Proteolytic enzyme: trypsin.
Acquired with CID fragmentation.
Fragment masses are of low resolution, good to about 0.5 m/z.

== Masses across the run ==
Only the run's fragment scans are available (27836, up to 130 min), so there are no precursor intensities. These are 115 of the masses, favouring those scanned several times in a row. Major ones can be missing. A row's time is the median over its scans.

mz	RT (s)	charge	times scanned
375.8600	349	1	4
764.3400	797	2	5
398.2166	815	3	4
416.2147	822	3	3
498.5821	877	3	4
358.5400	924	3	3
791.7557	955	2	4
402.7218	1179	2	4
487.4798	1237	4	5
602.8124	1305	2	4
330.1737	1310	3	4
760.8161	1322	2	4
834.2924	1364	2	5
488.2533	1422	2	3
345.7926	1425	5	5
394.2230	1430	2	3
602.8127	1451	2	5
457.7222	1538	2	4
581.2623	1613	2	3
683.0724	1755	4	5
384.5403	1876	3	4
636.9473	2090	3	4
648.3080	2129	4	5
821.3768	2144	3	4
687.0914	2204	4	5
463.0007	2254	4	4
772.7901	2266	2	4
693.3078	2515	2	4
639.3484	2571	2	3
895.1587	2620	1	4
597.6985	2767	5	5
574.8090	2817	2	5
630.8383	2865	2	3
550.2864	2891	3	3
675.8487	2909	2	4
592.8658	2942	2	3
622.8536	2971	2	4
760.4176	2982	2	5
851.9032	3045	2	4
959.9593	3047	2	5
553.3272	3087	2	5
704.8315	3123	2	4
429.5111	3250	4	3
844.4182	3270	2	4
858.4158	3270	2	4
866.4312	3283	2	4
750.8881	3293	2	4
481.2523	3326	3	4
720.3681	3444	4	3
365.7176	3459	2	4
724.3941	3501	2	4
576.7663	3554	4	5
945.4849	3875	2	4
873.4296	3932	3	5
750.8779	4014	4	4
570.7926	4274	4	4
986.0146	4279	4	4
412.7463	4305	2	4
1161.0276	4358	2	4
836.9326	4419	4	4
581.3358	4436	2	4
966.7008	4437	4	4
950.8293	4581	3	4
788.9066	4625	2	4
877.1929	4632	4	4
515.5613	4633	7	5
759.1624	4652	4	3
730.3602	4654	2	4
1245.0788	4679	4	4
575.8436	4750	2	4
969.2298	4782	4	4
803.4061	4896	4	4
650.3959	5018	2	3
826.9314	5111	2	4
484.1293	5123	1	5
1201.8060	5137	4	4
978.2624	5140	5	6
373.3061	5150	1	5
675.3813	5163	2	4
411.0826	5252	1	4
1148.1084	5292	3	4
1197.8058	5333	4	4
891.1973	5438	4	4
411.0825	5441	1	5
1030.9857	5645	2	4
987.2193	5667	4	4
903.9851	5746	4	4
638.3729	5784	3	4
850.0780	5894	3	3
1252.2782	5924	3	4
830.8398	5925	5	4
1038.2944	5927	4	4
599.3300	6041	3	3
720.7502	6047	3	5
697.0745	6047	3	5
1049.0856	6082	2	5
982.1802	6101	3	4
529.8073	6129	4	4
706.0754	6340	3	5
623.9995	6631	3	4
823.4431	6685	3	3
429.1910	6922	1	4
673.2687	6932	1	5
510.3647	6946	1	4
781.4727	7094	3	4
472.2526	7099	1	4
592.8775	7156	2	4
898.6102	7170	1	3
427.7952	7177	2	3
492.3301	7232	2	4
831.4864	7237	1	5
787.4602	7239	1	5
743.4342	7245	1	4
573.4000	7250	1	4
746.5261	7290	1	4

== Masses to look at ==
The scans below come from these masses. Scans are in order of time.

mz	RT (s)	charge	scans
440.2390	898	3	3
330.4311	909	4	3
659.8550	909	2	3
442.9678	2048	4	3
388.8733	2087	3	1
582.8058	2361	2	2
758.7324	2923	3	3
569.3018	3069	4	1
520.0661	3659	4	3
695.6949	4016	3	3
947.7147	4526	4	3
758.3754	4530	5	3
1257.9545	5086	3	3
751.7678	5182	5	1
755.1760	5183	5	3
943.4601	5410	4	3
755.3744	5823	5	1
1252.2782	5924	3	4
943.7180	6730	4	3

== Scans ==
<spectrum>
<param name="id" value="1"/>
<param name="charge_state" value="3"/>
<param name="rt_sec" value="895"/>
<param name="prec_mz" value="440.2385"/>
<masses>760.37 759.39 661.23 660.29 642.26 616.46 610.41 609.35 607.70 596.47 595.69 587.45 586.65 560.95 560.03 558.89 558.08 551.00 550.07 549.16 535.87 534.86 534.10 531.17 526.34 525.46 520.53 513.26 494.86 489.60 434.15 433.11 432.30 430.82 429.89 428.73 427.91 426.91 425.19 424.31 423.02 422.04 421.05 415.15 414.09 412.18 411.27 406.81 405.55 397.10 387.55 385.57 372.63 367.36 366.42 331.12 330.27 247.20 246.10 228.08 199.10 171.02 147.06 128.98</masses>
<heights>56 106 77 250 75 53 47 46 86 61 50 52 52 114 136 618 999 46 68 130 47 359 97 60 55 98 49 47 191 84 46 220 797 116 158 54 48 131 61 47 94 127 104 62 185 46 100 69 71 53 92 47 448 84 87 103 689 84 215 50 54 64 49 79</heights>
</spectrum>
Proposed peptide: SDKTVEVKPGMK, almost certain, 99%
Annotation:
y4 or b4	432.30
y6^2	330.27
b6	660.29
y9^2	494.86
b4-H2O or y4-H2O	414.09
b7	759.39
b6 iso1	661.23
b5	531.17
b7 iso1	760.37
y11^2	616.46
y1	147.06
b5-H2O	513.26

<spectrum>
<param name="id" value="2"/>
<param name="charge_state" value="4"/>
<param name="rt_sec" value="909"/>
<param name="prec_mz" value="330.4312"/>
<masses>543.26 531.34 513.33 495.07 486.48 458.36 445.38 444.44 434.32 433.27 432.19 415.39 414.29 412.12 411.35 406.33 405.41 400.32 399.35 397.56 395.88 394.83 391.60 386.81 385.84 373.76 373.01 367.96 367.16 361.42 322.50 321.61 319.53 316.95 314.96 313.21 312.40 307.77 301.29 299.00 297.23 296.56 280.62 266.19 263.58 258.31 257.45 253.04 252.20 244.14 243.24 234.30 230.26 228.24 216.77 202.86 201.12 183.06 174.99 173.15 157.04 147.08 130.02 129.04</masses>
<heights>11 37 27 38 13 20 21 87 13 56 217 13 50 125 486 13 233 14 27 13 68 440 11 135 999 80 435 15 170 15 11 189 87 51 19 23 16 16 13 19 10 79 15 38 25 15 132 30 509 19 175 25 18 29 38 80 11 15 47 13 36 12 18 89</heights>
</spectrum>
Proposed peptide: SDKTVEVKPGMK, almost certain, 99%
Annotation:
y11^3	411.35
y7^2	394.83
y10^3	373.01
y4 or b4	432.19
y1-H2O	129.04
y8^2 or b8^2	444.44
b2	202.86
a2	174.99
b5	531.34
b3-H2O	313.21

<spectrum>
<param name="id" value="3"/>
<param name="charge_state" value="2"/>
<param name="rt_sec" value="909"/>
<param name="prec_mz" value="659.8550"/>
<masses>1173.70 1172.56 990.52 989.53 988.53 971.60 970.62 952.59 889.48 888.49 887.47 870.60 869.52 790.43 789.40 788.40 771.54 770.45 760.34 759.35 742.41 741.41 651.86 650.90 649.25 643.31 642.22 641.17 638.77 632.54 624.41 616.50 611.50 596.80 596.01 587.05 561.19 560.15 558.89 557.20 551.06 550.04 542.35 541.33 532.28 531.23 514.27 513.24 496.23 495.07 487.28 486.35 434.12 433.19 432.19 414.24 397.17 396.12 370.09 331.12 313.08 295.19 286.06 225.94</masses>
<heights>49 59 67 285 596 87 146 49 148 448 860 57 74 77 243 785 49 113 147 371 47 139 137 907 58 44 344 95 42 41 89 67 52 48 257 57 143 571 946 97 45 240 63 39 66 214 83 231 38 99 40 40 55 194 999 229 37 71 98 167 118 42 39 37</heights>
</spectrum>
The same neutral mass as scan 1, in a different charge state and at about the same time. Recurring here: scan 1's b5, b7, y9^2 and y11^2.
Proposed peptide: SDKTVEVKPGMK, almost certain, 99%
Annotation:
y4 or b4	432.19
y10^2	558.89
prec-H2O^2	650.90
y8	887.47
y7	788.40
y9	988.53
y5	560.15
y8 iso1	888.49
b7	759.35
b6-H2O	642.22
y9 iso1	989.53
y7 iso1	789.40
y10-H2O^2	550.04
b5-H2O	513.24
b4-H2O or y4-H2O	414.24
b5	531.23
b3	331.12
b7 iso1	760.34
y5 iso1	561.19
b7-H2O	741.41
b3-H2O	313.08
y7-H2O	770.45
y9^2	495.07
y11^2	616.50
b5 iso1	532.28
y5-H2O	542.35
b11	1172.56
y7-H2O iso1	771.54
b11 iso1	1173.70

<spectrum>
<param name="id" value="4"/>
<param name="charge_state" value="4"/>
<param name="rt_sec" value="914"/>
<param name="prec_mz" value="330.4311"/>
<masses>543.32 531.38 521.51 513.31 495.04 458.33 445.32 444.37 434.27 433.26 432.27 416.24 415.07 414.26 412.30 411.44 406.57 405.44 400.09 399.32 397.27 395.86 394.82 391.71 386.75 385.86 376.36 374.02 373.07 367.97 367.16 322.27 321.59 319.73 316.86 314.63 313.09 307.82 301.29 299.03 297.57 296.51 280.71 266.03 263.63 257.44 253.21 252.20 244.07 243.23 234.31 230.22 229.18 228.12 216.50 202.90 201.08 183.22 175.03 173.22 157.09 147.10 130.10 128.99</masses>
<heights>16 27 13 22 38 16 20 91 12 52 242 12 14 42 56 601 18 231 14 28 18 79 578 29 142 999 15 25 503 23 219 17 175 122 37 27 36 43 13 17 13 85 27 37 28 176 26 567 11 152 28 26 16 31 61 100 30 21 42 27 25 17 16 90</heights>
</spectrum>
Same precursor as scan 2 and at about the same time. Shared peaks include that scan's b2, b5, y7^2, y10^3 and y11^3.
Proposed peptide: SDKTVEVKPGMK, almost certain, 99%
Annotation:
y11^3	411.44
y7^2	394.82
y10^3	373.07
y4 or b4	432.27
b2	202.90
y8^2 or b8^2	444.37
y1-H2O	128.99
y8^3 or b8^3	296.51
b5	531.38

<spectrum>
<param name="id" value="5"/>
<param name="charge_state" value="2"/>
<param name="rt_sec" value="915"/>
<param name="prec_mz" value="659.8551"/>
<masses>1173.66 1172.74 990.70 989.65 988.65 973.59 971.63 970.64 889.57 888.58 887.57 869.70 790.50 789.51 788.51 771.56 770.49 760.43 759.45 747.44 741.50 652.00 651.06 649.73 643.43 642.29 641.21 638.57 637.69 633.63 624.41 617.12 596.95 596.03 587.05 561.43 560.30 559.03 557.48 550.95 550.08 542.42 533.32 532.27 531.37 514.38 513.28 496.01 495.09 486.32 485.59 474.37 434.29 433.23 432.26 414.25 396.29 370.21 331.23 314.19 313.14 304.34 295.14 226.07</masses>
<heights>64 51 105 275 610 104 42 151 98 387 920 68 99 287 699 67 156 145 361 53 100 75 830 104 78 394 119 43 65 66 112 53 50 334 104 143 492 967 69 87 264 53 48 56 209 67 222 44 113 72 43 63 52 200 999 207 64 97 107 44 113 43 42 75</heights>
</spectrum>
Same precursor as scan 3 and at about the same time. Shared peaks include scan 3's b7, b11, y5, y7, y8, y9, y9^2 and y10^2.
Proposed peptide: SDKTVEVKPGMK, almost certain, 99%
Annotation:
y4 or b4	432.26
y10^2	559.03
y8	887.57
prec-H2O^2	651.06
y7	788.51
y9	988.65
y5	560.30
y8 iso1	888.58
b7	759.45
y7 iso1	789.51
y9 iso1	989.65
y10-H2O^2	550.08
b5-H2O	513.28
b5	531.37
b4-H2O or y4-H2O	414.25
y7-H2O	770.49
y9-H2O	970.64
b7 iso1	760.43
y5 iso1	561.43
b3-H2O	313.14
y9^2	495.09
b3	331.23
b11^2	587.05
b7-H2O	741.50
b5 iso1	532.27
y5-H2O	542.42
b11	1172.74

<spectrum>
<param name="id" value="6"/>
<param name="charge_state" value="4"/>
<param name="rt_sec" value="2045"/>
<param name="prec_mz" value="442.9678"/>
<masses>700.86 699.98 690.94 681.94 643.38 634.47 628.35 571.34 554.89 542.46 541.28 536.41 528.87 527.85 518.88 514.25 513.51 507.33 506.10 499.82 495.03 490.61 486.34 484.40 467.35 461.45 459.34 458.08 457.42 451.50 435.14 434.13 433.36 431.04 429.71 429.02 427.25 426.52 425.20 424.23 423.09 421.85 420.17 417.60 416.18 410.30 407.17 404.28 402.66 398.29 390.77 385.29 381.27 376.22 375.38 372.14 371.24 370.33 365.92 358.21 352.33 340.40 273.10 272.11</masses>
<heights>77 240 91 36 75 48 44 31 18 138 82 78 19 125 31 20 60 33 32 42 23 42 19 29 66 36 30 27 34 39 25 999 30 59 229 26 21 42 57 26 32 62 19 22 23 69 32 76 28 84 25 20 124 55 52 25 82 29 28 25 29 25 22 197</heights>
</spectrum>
Proposed peptide: ELQC(cam)PVGVPC(cam)QQTPR, about even, 60%
Annotation:
y12^2	699.98
y2	272.11
y12-H2O^2	690.94
b3	371.24
b5	628.35
b3 iso1	372.14

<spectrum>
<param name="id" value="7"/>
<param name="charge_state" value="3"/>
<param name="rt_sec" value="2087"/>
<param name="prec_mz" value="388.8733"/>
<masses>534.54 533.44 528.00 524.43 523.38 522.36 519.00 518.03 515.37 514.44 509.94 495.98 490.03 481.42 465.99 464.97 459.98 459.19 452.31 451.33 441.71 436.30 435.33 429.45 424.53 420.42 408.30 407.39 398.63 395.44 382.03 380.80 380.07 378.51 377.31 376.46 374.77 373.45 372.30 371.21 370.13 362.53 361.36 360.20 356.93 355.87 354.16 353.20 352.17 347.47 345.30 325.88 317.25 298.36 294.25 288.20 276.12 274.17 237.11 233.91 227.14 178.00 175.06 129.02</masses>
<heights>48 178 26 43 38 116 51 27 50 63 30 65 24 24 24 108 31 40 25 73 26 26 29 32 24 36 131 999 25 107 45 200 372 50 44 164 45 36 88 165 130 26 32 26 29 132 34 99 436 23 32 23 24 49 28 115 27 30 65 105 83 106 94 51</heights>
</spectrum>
Proposed peptide: VHDYKDIFK, almost certain, 99%
Annotation:
y3 or y6^2	407.39
b3	352.17
b6^2	380.07
y8^2	533.44
y4	522.36
y7^2	464.97
b3 iso1	353.20
b2	237.11
y4 iso1	523.38
y2	294.25

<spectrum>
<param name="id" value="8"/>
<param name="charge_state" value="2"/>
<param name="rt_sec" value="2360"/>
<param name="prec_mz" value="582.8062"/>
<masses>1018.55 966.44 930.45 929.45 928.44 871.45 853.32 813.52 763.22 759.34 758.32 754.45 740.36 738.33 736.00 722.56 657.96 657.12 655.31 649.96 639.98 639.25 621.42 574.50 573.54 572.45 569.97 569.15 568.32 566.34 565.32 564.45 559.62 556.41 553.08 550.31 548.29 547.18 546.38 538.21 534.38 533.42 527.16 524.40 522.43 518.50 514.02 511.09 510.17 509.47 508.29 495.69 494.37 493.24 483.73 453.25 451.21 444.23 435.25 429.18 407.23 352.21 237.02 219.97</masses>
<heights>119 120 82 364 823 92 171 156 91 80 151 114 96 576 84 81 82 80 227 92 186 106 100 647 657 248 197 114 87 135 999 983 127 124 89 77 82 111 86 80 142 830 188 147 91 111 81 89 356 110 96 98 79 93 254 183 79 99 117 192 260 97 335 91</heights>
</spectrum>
The same neutral mass as scan 7, in a different charge state, but 5 min later. Recurring here: that scan's b2, b3 and y8^2.
Proposed peptide: VHDYKDIFK, almost certain, 99%
Annotation:
y8^2	533.42
y7	928.44
prec-H2O^2	573.54
y7 iso1	929.45
b2	237.02
y3	407.23
b7-H2O	853.32
y6	813.52
b6	758.32
b8	1018.55
b3	352.21
b6-H2O	740.36
b7	871.45
b6 iso1	759.34

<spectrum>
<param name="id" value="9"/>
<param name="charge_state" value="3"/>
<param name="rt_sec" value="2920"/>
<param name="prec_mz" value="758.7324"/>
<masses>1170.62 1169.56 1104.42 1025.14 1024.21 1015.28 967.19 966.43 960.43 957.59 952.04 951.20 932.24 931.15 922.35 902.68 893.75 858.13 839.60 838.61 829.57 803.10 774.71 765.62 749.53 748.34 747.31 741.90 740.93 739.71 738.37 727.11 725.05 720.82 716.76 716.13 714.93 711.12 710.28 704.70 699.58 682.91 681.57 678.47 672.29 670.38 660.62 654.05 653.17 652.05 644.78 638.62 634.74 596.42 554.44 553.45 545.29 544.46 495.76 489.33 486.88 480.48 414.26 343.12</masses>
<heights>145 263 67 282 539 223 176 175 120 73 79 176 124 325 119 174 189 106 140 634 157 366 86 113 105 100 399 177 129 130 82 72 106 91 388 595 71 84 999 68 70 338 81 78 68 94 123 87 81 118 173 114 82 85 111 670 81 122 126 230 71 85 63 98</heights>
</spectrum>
Proposed peptide: NLDAGKAGVEVDDRGFIRVDK, almost certain, 99%
Annotation:
b20^3 or b8-NH3	710.28
y9^2 or y15-H2O^3	553.45
y15^2	838.61
y19^2	1024.21
y14^2	803.10
y17^2	931.15
b12	1169.56
y18^2	966.43
y16^2	902.68
b12 iso1	1170.62
y8^2	495.76
y11^2	660.62
y12^2	725.05
b15^2	749.53
b3	343.12
b7	670.38
b14^2 or y20^3	720.82
y13^2	774.71
b4	414.26

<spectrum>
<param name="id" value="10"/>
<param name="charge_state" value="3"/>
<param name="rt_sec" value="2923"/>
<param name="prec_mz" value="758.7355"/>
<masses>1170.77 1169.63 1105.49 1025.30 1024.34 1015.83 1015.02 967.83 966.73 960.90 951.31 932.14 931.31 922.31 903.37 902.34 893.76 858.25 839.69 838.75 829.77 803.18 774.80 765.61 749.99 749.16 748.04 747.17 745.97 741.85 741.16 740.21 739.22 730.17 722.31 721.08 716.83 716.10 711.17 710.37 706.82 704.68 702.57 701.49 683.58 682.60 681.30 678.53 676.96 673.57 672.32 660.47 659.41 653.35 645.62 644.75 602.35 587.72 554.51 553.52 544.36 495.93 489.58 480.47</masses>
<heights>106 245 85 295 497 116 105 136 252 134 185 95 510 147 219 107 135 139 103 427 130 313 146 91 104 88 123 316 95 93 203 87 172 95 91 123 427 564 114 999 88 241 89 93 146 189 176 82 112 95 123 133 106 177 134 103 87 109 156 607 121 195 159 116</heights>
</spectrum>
The same precursor as scan 9 and at about the same time. The peaks in common include scan 9's b12, y11^2, y14^2, y15^2, y17^2, y18^2 and y19^2.
Proposed peptide: NLDAGKAGVEVDDRGFIRVDK, almost certain, 99%
Annotation:
b20^3 or b8-NH3	710.37
y9^2 or y15-H2O^3	553.52
y17^2	931.31
y19^2	1024.34
y15^2	838.75
y14^2	803.18
y18^2	966.73
b12	1169.63
b7-NH3	653.35
y11^2	660.47
b14^2 or y20^3	721.08
b12 iso1	1170.77
y9	1105.49

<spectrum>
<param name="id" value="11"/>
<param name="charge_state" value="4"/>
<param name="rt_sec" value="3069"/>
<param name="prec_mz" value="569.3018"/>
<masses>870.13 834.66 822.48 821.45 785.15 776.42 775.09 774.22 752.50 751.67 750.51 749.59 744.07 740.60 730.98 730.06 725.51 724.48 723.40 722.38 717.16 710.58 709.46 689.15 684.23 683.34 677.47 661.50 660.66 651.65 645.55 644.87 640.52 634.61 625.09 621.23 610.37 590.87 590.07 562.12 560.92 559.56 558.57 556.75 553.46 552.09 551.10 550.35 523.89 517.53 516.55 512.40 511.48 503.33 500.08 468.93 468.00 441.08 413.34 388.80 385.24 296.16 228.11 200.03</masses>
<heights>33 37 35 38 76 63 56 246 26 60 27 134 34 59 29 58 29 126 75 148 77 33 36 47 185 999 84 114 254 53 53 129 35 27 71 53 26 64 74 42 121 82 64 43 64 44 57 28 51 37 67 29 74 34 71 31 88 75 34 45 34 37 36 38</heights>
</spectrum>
The same neutral mass as scan 9, at another charge, but 2 min later. The peaks in common include scan 9's b15^2, y11^2 and y13^2.
Proposed peptide: NLDAGKAGVEVDDRGFIRVDK, almost certain, 99%
Annotation:
y19^3	683.34
y11^2	660.66
y13^2	774.22
b15^2	749.59
y18^3	644.87
y15^3	559.56
b2	228.11

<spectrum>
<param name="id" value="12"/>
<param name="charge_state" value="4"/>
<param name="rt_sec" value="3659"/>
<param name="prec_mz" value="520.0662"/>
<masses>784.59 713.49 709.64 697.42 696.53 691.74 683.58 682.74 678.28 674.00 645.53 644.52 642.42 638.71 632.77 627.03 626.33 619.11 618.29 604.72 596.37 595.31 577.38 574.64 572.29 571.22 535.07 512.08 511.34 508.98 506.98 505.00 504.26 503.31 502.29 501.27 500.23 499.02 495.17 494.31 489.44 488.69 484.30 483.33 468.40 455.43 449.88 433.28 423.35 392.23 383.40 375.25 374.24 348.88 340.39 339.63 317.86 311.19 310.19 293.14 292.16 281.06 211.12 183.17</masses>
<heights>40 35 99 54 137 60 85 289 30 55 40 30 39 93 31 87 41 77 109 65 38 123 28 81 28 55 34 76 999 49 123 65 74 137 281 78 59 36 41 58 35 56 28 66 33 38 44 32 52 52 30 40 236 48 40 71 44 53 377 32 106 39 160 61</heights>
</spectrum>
Proposed peptide: EAFKLAAAKLPIKTTFVTK, almost certain, 99%
Annotation:
y6	696.53
y5	595.31
b12-H2O^2	618.29
y13^2	709.64
y10^2	574.64
y4	494.31
y6 iso1	697.42
y5 iso1	596.37

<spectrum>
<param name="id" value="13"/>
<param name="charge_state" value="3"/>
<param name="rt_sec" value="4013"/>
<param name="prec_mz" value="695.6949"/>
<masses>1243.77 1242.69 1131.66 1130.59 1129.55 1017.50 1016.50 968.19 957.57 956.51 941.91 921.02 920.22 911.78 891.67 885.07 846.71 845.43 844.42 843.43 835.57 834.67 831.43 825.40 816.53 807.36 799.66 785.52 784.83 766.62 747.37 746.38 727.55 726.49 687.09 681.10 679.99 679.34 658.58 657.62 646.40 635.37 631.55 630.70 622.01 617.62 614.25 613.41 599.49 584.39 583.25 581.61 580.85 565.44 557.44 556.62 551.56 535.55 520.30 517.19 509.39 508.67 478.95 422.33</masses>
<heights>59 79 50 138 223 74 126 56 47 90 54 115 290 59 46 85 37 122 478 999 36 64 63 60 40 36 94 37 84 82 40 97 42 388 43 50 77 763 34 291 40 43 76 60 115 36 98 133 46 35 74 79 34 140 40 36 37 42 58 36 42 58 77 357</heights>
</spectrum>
Proposed peptide: DMGNVEKIELLPYHELGK, almost certain, 99%
Annotation:
y7	843.43
y7 iso1	844.42
y7^2	422.33
y17^3	657.62
y16^2	920.22
b10	1129.55
b10^2	565.44
b10 iso1	1130.59
b9	1016.50
b11^2	622.01
y6	746.38
y8	956.51
b15^2	885.07
y13^2	784.83
b11	1242.69
b9 iso1	1017.50
y5	583.25
y14^2	834.67
b11 iso1	1243.77
y8 iso1	957.57
y15^2	891.67
y9^2	535.55
b6	646.40
y6 iso1	747.37
b5	517.19
y5 iso1	584.39

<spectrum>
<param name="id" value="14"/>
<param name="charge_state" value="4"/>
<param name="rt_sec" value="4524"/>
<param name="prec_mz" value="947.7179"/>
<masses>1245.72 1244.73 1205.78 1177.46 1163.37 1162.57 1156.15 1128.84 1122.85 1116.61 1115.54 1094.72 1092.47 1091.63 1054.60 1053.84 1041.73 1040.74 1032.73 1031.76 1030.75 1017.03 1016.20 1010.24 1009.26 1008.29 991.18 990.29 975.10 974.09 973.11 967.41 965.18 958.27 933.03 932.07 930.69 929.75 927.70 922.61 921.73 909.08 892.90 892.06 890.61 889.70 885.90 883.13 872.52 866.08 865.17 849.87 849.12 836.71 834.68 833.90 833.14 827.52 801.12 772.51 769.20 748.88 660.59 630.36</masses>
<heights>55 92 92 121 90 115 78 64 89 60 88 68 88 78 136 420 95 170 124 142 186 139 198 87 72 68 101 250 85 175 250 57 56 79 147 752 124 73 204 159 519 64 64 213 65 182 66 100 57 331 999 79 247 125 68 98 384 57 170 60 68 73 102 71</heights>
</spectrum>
Proposed peptide: C(cam)VEQIIEKDEGPFYTHLGAGPNVAAIREIM(ox)EER, almost certain, 99%
Annotation:
y16^2	865.17
y17^2	921.73
y28^3	1053.84
y18^2	990.29
y26^3	973.11
y24^3	892.06
b17^2	1030.75
y19^2	1040.74
y14^2	801.12
y15^2	836.71
y9	1162.57
y18^3	660.59
b9	1115.54
y8	1091.63
b5	630.36
b19^2	1094.72
b9 iso1	1116.61
y13^2	772.51
b7	872.52

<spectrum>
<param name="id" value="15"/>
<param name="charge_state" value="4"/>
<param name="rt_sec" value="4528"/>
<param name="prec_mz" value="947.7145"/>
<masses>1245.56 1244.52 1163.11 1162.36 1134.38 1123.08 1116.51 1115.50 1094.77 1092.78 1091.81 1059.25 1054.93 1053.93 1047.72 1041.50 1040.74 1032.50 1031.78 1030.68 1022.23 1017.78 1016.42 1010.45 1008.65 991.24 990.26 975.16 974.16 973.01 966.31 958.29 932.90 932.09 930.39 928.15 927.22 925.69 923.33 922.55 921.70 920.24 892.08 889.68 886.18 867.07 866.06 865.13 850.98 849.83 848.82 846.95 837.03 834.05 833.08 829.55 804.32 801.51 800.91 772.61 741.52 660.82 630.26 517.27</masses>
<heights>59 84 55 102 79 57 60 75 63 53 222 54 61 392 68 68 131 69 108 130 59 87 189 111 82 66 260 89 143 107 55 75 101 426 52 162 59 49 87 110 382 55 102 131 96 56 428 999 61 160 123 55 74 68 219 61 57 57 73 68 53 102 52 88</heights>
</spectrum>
Same precursor as scan 14 and at about the same time. The peaks in common include that scan's b19^2, y16^2, y17^2, y18^2, y19^2, y24^3, y26^3 and y28^3.
Proposed peptide: C(cam)VEQIIEKDEGPFYTHLGAGPNVAAIREIM(ox)EER, almost certain, 99%
Annotation:
y16^2	865.13
y28^3	1053.93
y17^2	921.70
y18^2	990.26
b16^2	974.16
y19^2	1040.74
b17^2	1030.68
y23^3	848.82
y26^3	973.01
y24^3	892.08
b4	517.27
b10 or y22^2	1244.52
b9	1115.50
b19^2	1094.77
b9 iso1	1116.51
b20^2	1123.08
y6-H2O	804.32
b18^2	1059.25
b5	630.26

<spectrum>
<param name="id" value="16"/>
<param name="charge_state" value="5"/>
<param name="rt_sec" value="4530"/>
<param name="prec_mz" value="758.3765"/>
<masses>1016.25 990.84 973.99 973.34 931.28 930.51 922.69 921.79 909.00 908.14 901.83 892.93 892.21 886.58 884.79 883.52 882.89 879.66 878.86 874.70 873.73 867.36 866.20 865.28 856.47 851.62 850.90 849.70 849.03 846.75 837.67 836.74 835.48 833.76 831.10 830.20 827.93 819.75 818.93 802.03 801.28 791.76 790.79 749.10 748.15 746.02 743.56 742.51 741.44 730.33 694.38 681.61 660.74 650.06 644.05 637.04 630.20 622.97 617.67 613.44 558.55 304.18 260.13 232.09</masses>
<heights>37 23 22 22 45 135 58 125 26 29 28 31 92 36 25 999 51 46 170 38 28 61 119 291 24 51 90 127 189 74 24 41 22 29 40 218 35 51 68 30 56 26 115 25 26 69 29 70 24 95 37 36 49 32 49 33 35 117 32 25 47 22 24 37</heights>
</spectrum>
Same neutral mass as scan 14, at another charge and at about the same time. The peaks in common include that scan's b5, y16^2, y17^2 and y24^3.
Proposed peptide: C(cam)VEQIIEKDEGPFYTHLGAGPNVAAIREIM(ox)EER, almost certain, 98%
Annotation:
y16^2	865.28
y22^3	830.20
y23^3	849.03
y25^3	930.51
y17^2	921.79
b10^2	622.97
b19^3	730.33
y24^3	892.21
a2	232.09
b5	630.20
b2	260.13
y2	304.18
b16^2	973.99

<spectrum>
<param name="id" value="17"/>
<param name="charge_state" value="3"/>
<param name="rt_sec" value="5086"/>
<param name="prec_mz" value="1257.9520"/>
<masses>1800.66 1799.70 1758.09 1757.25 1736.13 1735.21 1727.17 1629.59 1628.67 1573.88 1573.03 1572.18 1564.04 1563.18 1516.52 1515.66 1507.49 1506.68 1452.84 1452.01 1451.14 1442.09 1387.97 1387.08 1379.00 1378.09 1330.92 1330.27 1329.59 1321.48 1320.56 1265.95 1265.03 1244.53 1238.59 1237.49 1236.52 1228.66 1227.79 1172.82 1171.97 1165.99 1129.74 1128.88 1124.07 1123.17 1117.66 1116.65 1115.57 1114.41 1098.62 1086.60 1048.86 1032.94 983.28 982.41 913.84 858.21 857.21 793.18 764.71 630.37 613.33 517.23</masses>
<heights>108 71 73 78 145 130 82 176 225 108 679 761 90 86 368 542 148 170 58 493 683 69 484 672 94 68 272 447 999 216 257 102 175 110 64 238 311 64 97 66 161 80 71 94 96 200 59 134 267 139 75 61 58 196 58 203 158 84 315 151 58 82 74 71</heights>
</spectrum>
Against scan 15, the neutral mass is about 15.99 Da lighter. Shared peaks include that scan's b4, b5, b9 and b20^2. Shifted by that mass, divided by the ion's charge: that scan's y16^2 to 857.21, y17^2 to 913.84.
Proposed peptide: C(cam)VEQIIEKDEGPFYTHLGAGPNVAAIREIMEER, almost certain, 99%
Annotation:
y24^2	1329.59
y28^2	1572.18
y26^2	1451.14
y25^2	1387.08
y27^2	1515.66
y16^2	857.21
y22^2	1236.52
b9	1115.57
y29^2	1628.67
b8-H2O or y18^2	982.41
b20^2	1123.17
y19^2 or b28^3	1032.94
y23^2	1265.03
b21^2 or y31^3	1171.97
y17^2	913.84
y14^2	793.18
b9 iso1	1116.65
b31^2	1735.21
b10	1244.53
y30^3	1128.88
b5	630.37
y31^2	1757.25
b9-NH3	1098.62
b5-NH3	613.33
b4	517.23
b32^2	1799.70

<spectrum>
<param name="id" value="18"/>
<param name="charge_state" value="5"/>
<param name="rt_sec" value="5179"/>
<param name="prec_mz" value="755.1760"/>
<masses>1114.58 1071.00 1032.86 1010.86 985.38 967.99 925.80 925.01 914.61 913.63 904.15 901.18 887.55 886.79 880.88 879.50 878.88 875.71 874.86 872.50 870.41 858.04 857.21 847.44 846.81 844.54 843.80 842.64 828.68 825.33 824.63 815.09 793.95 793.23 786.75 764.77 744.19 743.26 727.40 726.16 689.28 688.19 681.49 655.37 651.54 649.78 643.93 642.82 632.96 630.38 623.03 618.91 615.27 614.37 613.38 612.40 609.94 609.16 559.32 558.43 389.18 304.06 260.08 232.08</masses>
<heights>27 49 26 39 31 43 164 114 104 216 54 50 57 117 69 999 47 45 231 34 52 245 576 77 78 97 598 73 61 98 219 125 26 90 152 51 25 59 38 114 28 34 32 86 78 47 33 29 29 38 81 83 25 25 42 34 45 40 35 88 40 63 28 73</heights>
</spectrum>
Same neutral mass as scan 17, at another charge, but 2 min later. Recurring here: scan 17's b5, y14^2, y16^2 and y17^2.
Proposed peptide: C(cam)VEQIIEKDEGPFYTHLGAGPNVAAIREIMEER, almost certain, 99%
Annotation:
y23^3	843.80
y16^2	857.21
y22^3	824.63
y17^2	913.63
y24^3	886.79
y25^3	925.01
y14^2	793.23
b9^2	558.43
y18^3	655.37
b10^2	623.03
a2	232.08
y2	304.06
b3	389.18
b5	630.38
b7	872.50
b2	260.08

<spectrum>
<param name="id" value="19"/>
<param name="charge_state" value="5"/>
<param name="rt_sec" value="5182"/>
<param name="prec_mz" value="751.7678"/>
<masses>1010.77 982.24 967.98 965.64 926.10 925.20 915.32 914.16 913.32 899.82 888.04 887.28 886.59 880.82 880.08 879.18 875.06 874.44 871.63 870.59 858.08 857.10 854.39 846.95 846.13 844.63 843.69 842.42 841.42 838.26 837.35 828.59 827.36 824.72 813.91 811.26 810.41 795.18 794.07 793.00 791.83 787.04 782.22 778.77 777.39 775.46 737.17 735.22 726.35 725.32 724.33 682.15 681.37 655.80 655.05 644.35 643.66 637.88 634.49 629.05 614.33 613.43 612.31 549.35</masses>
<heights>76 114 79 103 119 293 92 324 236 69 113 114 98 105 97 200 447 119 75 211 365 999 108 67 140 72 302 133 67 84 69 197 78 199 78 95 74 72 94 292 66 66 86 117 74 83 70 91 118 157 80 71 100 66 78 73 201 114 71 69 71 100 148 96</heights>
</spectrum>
Proposed peptide: C(cam)VEQ(-nh3)IIEKDEGPFYTHLGAGPNVAAIREIMEER, about even, 55%
Annotation:
y16^2	857.10
y23^3	843.69
y18^2	982.24
b16^2	965.64

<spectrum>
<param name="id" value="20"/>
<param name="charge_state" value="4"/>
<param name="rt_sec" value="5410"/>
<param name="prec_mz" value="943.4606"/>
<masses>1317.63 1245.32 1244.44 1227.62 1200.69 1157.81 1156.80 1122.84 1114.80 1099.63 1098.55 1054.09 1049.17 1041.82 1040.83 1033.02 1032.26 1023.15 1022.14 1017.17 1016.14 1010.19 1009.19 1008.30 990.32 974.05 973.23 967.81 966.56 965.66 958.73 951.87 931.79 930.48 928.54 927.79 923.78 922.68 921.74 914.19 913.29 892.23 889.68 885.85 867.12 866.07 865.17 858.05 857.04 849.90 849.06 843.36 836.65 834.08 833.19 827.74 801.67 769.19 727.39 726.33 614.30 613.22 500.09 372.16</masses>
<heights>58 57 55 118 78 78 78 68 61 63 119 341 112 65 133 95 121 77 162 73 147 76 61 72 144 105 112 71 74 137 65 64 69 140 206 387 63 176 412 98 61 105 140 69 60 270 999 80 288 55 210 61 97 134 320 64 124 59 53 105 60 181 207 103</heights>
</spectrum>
Against scan 15, this peptide measures about 17.02 Da lighter. Shared peaks include that scan's y16^2, y17^2, y18^2, y19^2 and y23^3. Shifted by that mass, divided by the ion's charge: scan 15's b4 to 500.09, b5 to 613.22, b9 to 1098.55, b16^2 to 965.66, b17^2 to 1022.14.
Proposed peptide: C(cam)VEQ(-nh3)IIEKDEGPFYTHLGAGPNVAAIREIM(ox)EER, more likely than not, 65%
Annotation:
y16^2	865.17
y17^2	921.74
y23^3	849.06
b4	500.09
b5	613.22
b17^2	1022.14
y27^3	1016.14
y18^2	990.32
y25^3	930.48
b16^2	965.66
y19^2	1040.83
b9	1098.55
b10	1227.62
b6	726.33
y15^2	836.65
b9 iso1	1099.63
b20^2	1114.80
y22^2	1244.44
b6 iso1	727.39

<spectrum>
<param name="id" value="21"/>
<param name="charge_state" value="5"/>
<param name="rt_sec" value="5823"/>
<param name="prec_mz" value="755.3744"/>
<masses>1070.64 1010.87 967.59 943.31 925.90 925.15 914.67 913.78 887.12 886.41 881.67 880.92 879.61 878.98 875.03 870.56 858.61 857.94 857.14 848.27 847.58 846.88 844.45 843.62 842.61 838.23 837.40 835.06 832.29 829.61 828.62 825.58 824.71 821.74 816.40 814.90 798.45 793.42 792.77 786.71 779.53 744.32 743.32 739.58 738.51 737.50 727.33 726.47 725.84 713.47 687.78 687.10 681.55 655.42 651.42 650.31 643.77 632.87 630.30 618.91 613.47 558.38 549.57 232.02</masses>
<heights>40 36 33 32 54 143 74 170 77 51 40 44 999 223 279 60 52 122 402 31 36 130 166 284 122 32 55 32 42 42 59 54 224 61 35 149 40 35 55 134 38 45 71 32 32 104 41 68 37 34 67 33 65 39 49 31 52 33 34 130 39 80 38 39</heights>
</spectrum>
Proposed peptide: C(cam)VEQIIEKDEGPFYTHLGAGPNVAAIREIMEER selected as M+1, more likely than not, 70%; else C(cam)VEQIIEKDEGPFYTHLGAGPN(deam)VAAIREIMEER, less likely, 10%
Annotation (first sequence):
y16^2	857.14
y23^3	843.62
y22^3	824.71
y17^2	913.78
y25^3	925.15
b9^2	558.38
a2	232.02
b5	630.30

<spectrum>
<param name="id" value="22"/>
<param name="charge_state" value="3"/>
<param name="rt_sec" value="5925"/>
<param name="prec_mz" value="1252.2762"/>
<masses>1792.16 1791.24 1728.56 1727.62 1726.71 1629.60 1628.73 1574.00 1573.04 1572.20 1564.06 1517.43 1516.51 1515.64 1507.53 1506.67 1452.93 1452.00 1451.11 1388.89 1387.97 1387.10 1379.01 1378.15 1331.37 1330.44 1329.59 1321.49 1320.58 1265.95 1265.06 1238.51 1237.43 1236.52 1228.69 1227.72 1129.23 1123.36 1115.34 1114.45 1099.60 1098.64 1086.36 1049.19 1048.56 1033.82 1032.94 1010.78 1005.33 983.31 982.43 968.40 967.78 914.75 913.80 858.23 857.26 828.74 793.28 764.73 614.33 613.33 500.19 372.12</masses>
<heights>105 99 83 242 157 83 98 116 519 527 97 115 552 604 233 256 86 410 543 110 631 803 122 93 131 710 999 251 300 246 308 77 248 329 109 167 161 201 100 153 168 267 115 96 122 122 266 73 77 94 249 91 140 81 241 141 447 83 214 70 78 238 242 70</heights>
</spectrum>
Relative to scan 17, this peptide measures about 17.03 Da lighter. The peaks in common include scan 17's y22^2, y23^2, y24^2, y25^2, y26^2, y27^2, y28^2 and y29^2. Shifted by that mass, divided by the ion's charge: scan 17's b4 to 500.19, b5 to 613.33, b9 to 1098.64, b31^2 to 1726.71, b32^2 to 1791.24.
Proposed peptide: C(pyrocam)VEQIIEKDEGPFYTHLGAGPNVAAIREIMEER, more likely than not, 70%
Annotation:
y24^2	1329.59
y25^2	1387.10
y27^2	1515.64
y26^2	1451.11
y28^2	1572.20
y16^2	857.26
y22^2	1236.52
y23^2	1265.06
b9	1098.64
y19^2	1032.94
y18^2	982.43
b4	500.19
y17^2	913.80
b5	613.33
y14^2	793.28
b9 iso1	1099.60
b31^2	1726.71
y20^2 or b20^2	1114.45
y26^3	967.78
y28^3	1048.56
b19^2	1086.36
b32^2	1791.24
y29^2	1628.73
y15^2	828.74
y27^3	1010.78
b3	372.12

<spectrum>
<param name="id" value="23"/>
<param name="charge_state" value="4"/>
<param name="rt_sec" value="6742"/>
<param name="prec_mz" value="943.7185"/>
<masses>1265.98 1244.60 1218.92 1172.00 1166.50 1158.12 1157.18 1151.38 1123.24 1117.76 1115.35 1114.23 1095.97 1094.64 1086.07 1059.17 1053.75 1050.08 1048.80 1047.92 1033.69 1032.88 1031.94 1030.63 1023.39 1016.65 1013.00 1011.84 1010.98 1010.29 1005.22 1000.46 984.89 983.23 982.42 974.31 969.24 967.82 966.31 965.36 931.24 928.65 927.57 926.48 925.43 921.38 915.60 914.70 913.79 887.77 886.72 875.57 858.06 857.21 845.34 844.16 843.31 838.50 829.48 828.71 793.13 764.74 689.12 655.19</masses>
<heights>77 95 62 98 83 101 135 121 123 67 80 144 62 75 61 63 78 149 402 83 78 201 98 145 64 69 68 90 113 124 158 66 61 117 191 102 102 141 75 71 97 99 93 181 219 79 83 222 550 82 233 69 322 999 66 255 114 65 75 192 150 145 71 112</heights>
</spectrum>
The same neutral mass as scan 18, in a different charge state, but 26 min later. Shared peaks include that scan's y14^2, y16^2, y17^2 and y24^3.
Proposed peptide: C(cam)VEQIIEKDEGPFYTHLGAGPNVAAIREIMEER, almost certain, 99%
Annotation:
y16^2	857.21
y17^2	913.79
y24^3	886.72
y19^2 or b28^3	1032.88
b8-H2O or y18^2	982.42
y14^2	793.13
b17^2	1030.63
b20^2	1123.24
b16^2	974.31
b10	1244.60
b19^2	1094.64
b8	1000.46
b18^2	1059.17

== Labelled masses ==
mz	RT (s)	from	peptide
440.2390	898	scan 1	SDKTVEVKPGMK
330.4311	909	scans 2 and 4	SDKTVEVKPGMK
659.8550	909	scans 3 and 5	SDKTVEVKPGMK
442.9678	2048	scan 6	ELQC(cam)PVGVPC(cam)QQTPR (uncertain)
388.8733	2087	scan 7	VHDYKDIFK
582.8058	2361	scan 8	VHDYKDIFK
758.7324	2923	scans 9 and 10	NLDAGKAGVEVDDRGFIRVDK
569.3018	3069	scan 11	NLDAGKAGVEVDDRGFIRVDK
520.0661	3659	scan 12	EAFKLAAAKLPIKTTFVTK
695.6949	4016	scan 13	DMGNVEKIELLPYHELGK
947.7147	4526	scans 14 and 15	C(cam)VEQIIEKDEGPFYTHLGAGPNVAAIREIM(ox)EER
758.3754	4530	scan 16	C(cam)VEQIIEKDEGPFYTHLGAGPNVAAIREIM(ox)EER
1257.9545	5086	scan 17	C(cam)VEQIIEKDEGPFYTHLGAGPNVAAIREIMEER
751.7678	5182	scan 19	C(cam)VEQ(-nh3)IIEKDEGPFYTHLGAGPNVAAIREIMEER (uncertain)
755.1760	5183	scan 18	C(cam)VEQIIEKDEGPFYTHLGAGPNVAAIREIMEER
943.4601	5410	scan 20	C(cam)VEQ(-nh3)IIEKDEGPFYTHLGAGPNVAAIREIM(ox)EER (uncertain)
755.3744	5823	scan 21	C(cam)VEQIIEKDEGPFYTHLGAGPNVAAIREIMEER selected as M+1 (uncertain)
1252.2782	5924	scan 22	C(pyrocam)VEQIIEKDEGPFYTHLGAGPNVAAIREIMEER (uncertain)
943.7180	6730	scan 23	C(cam)VEQIIEKDEGPFYTHLGAGPNVAAIREIMEER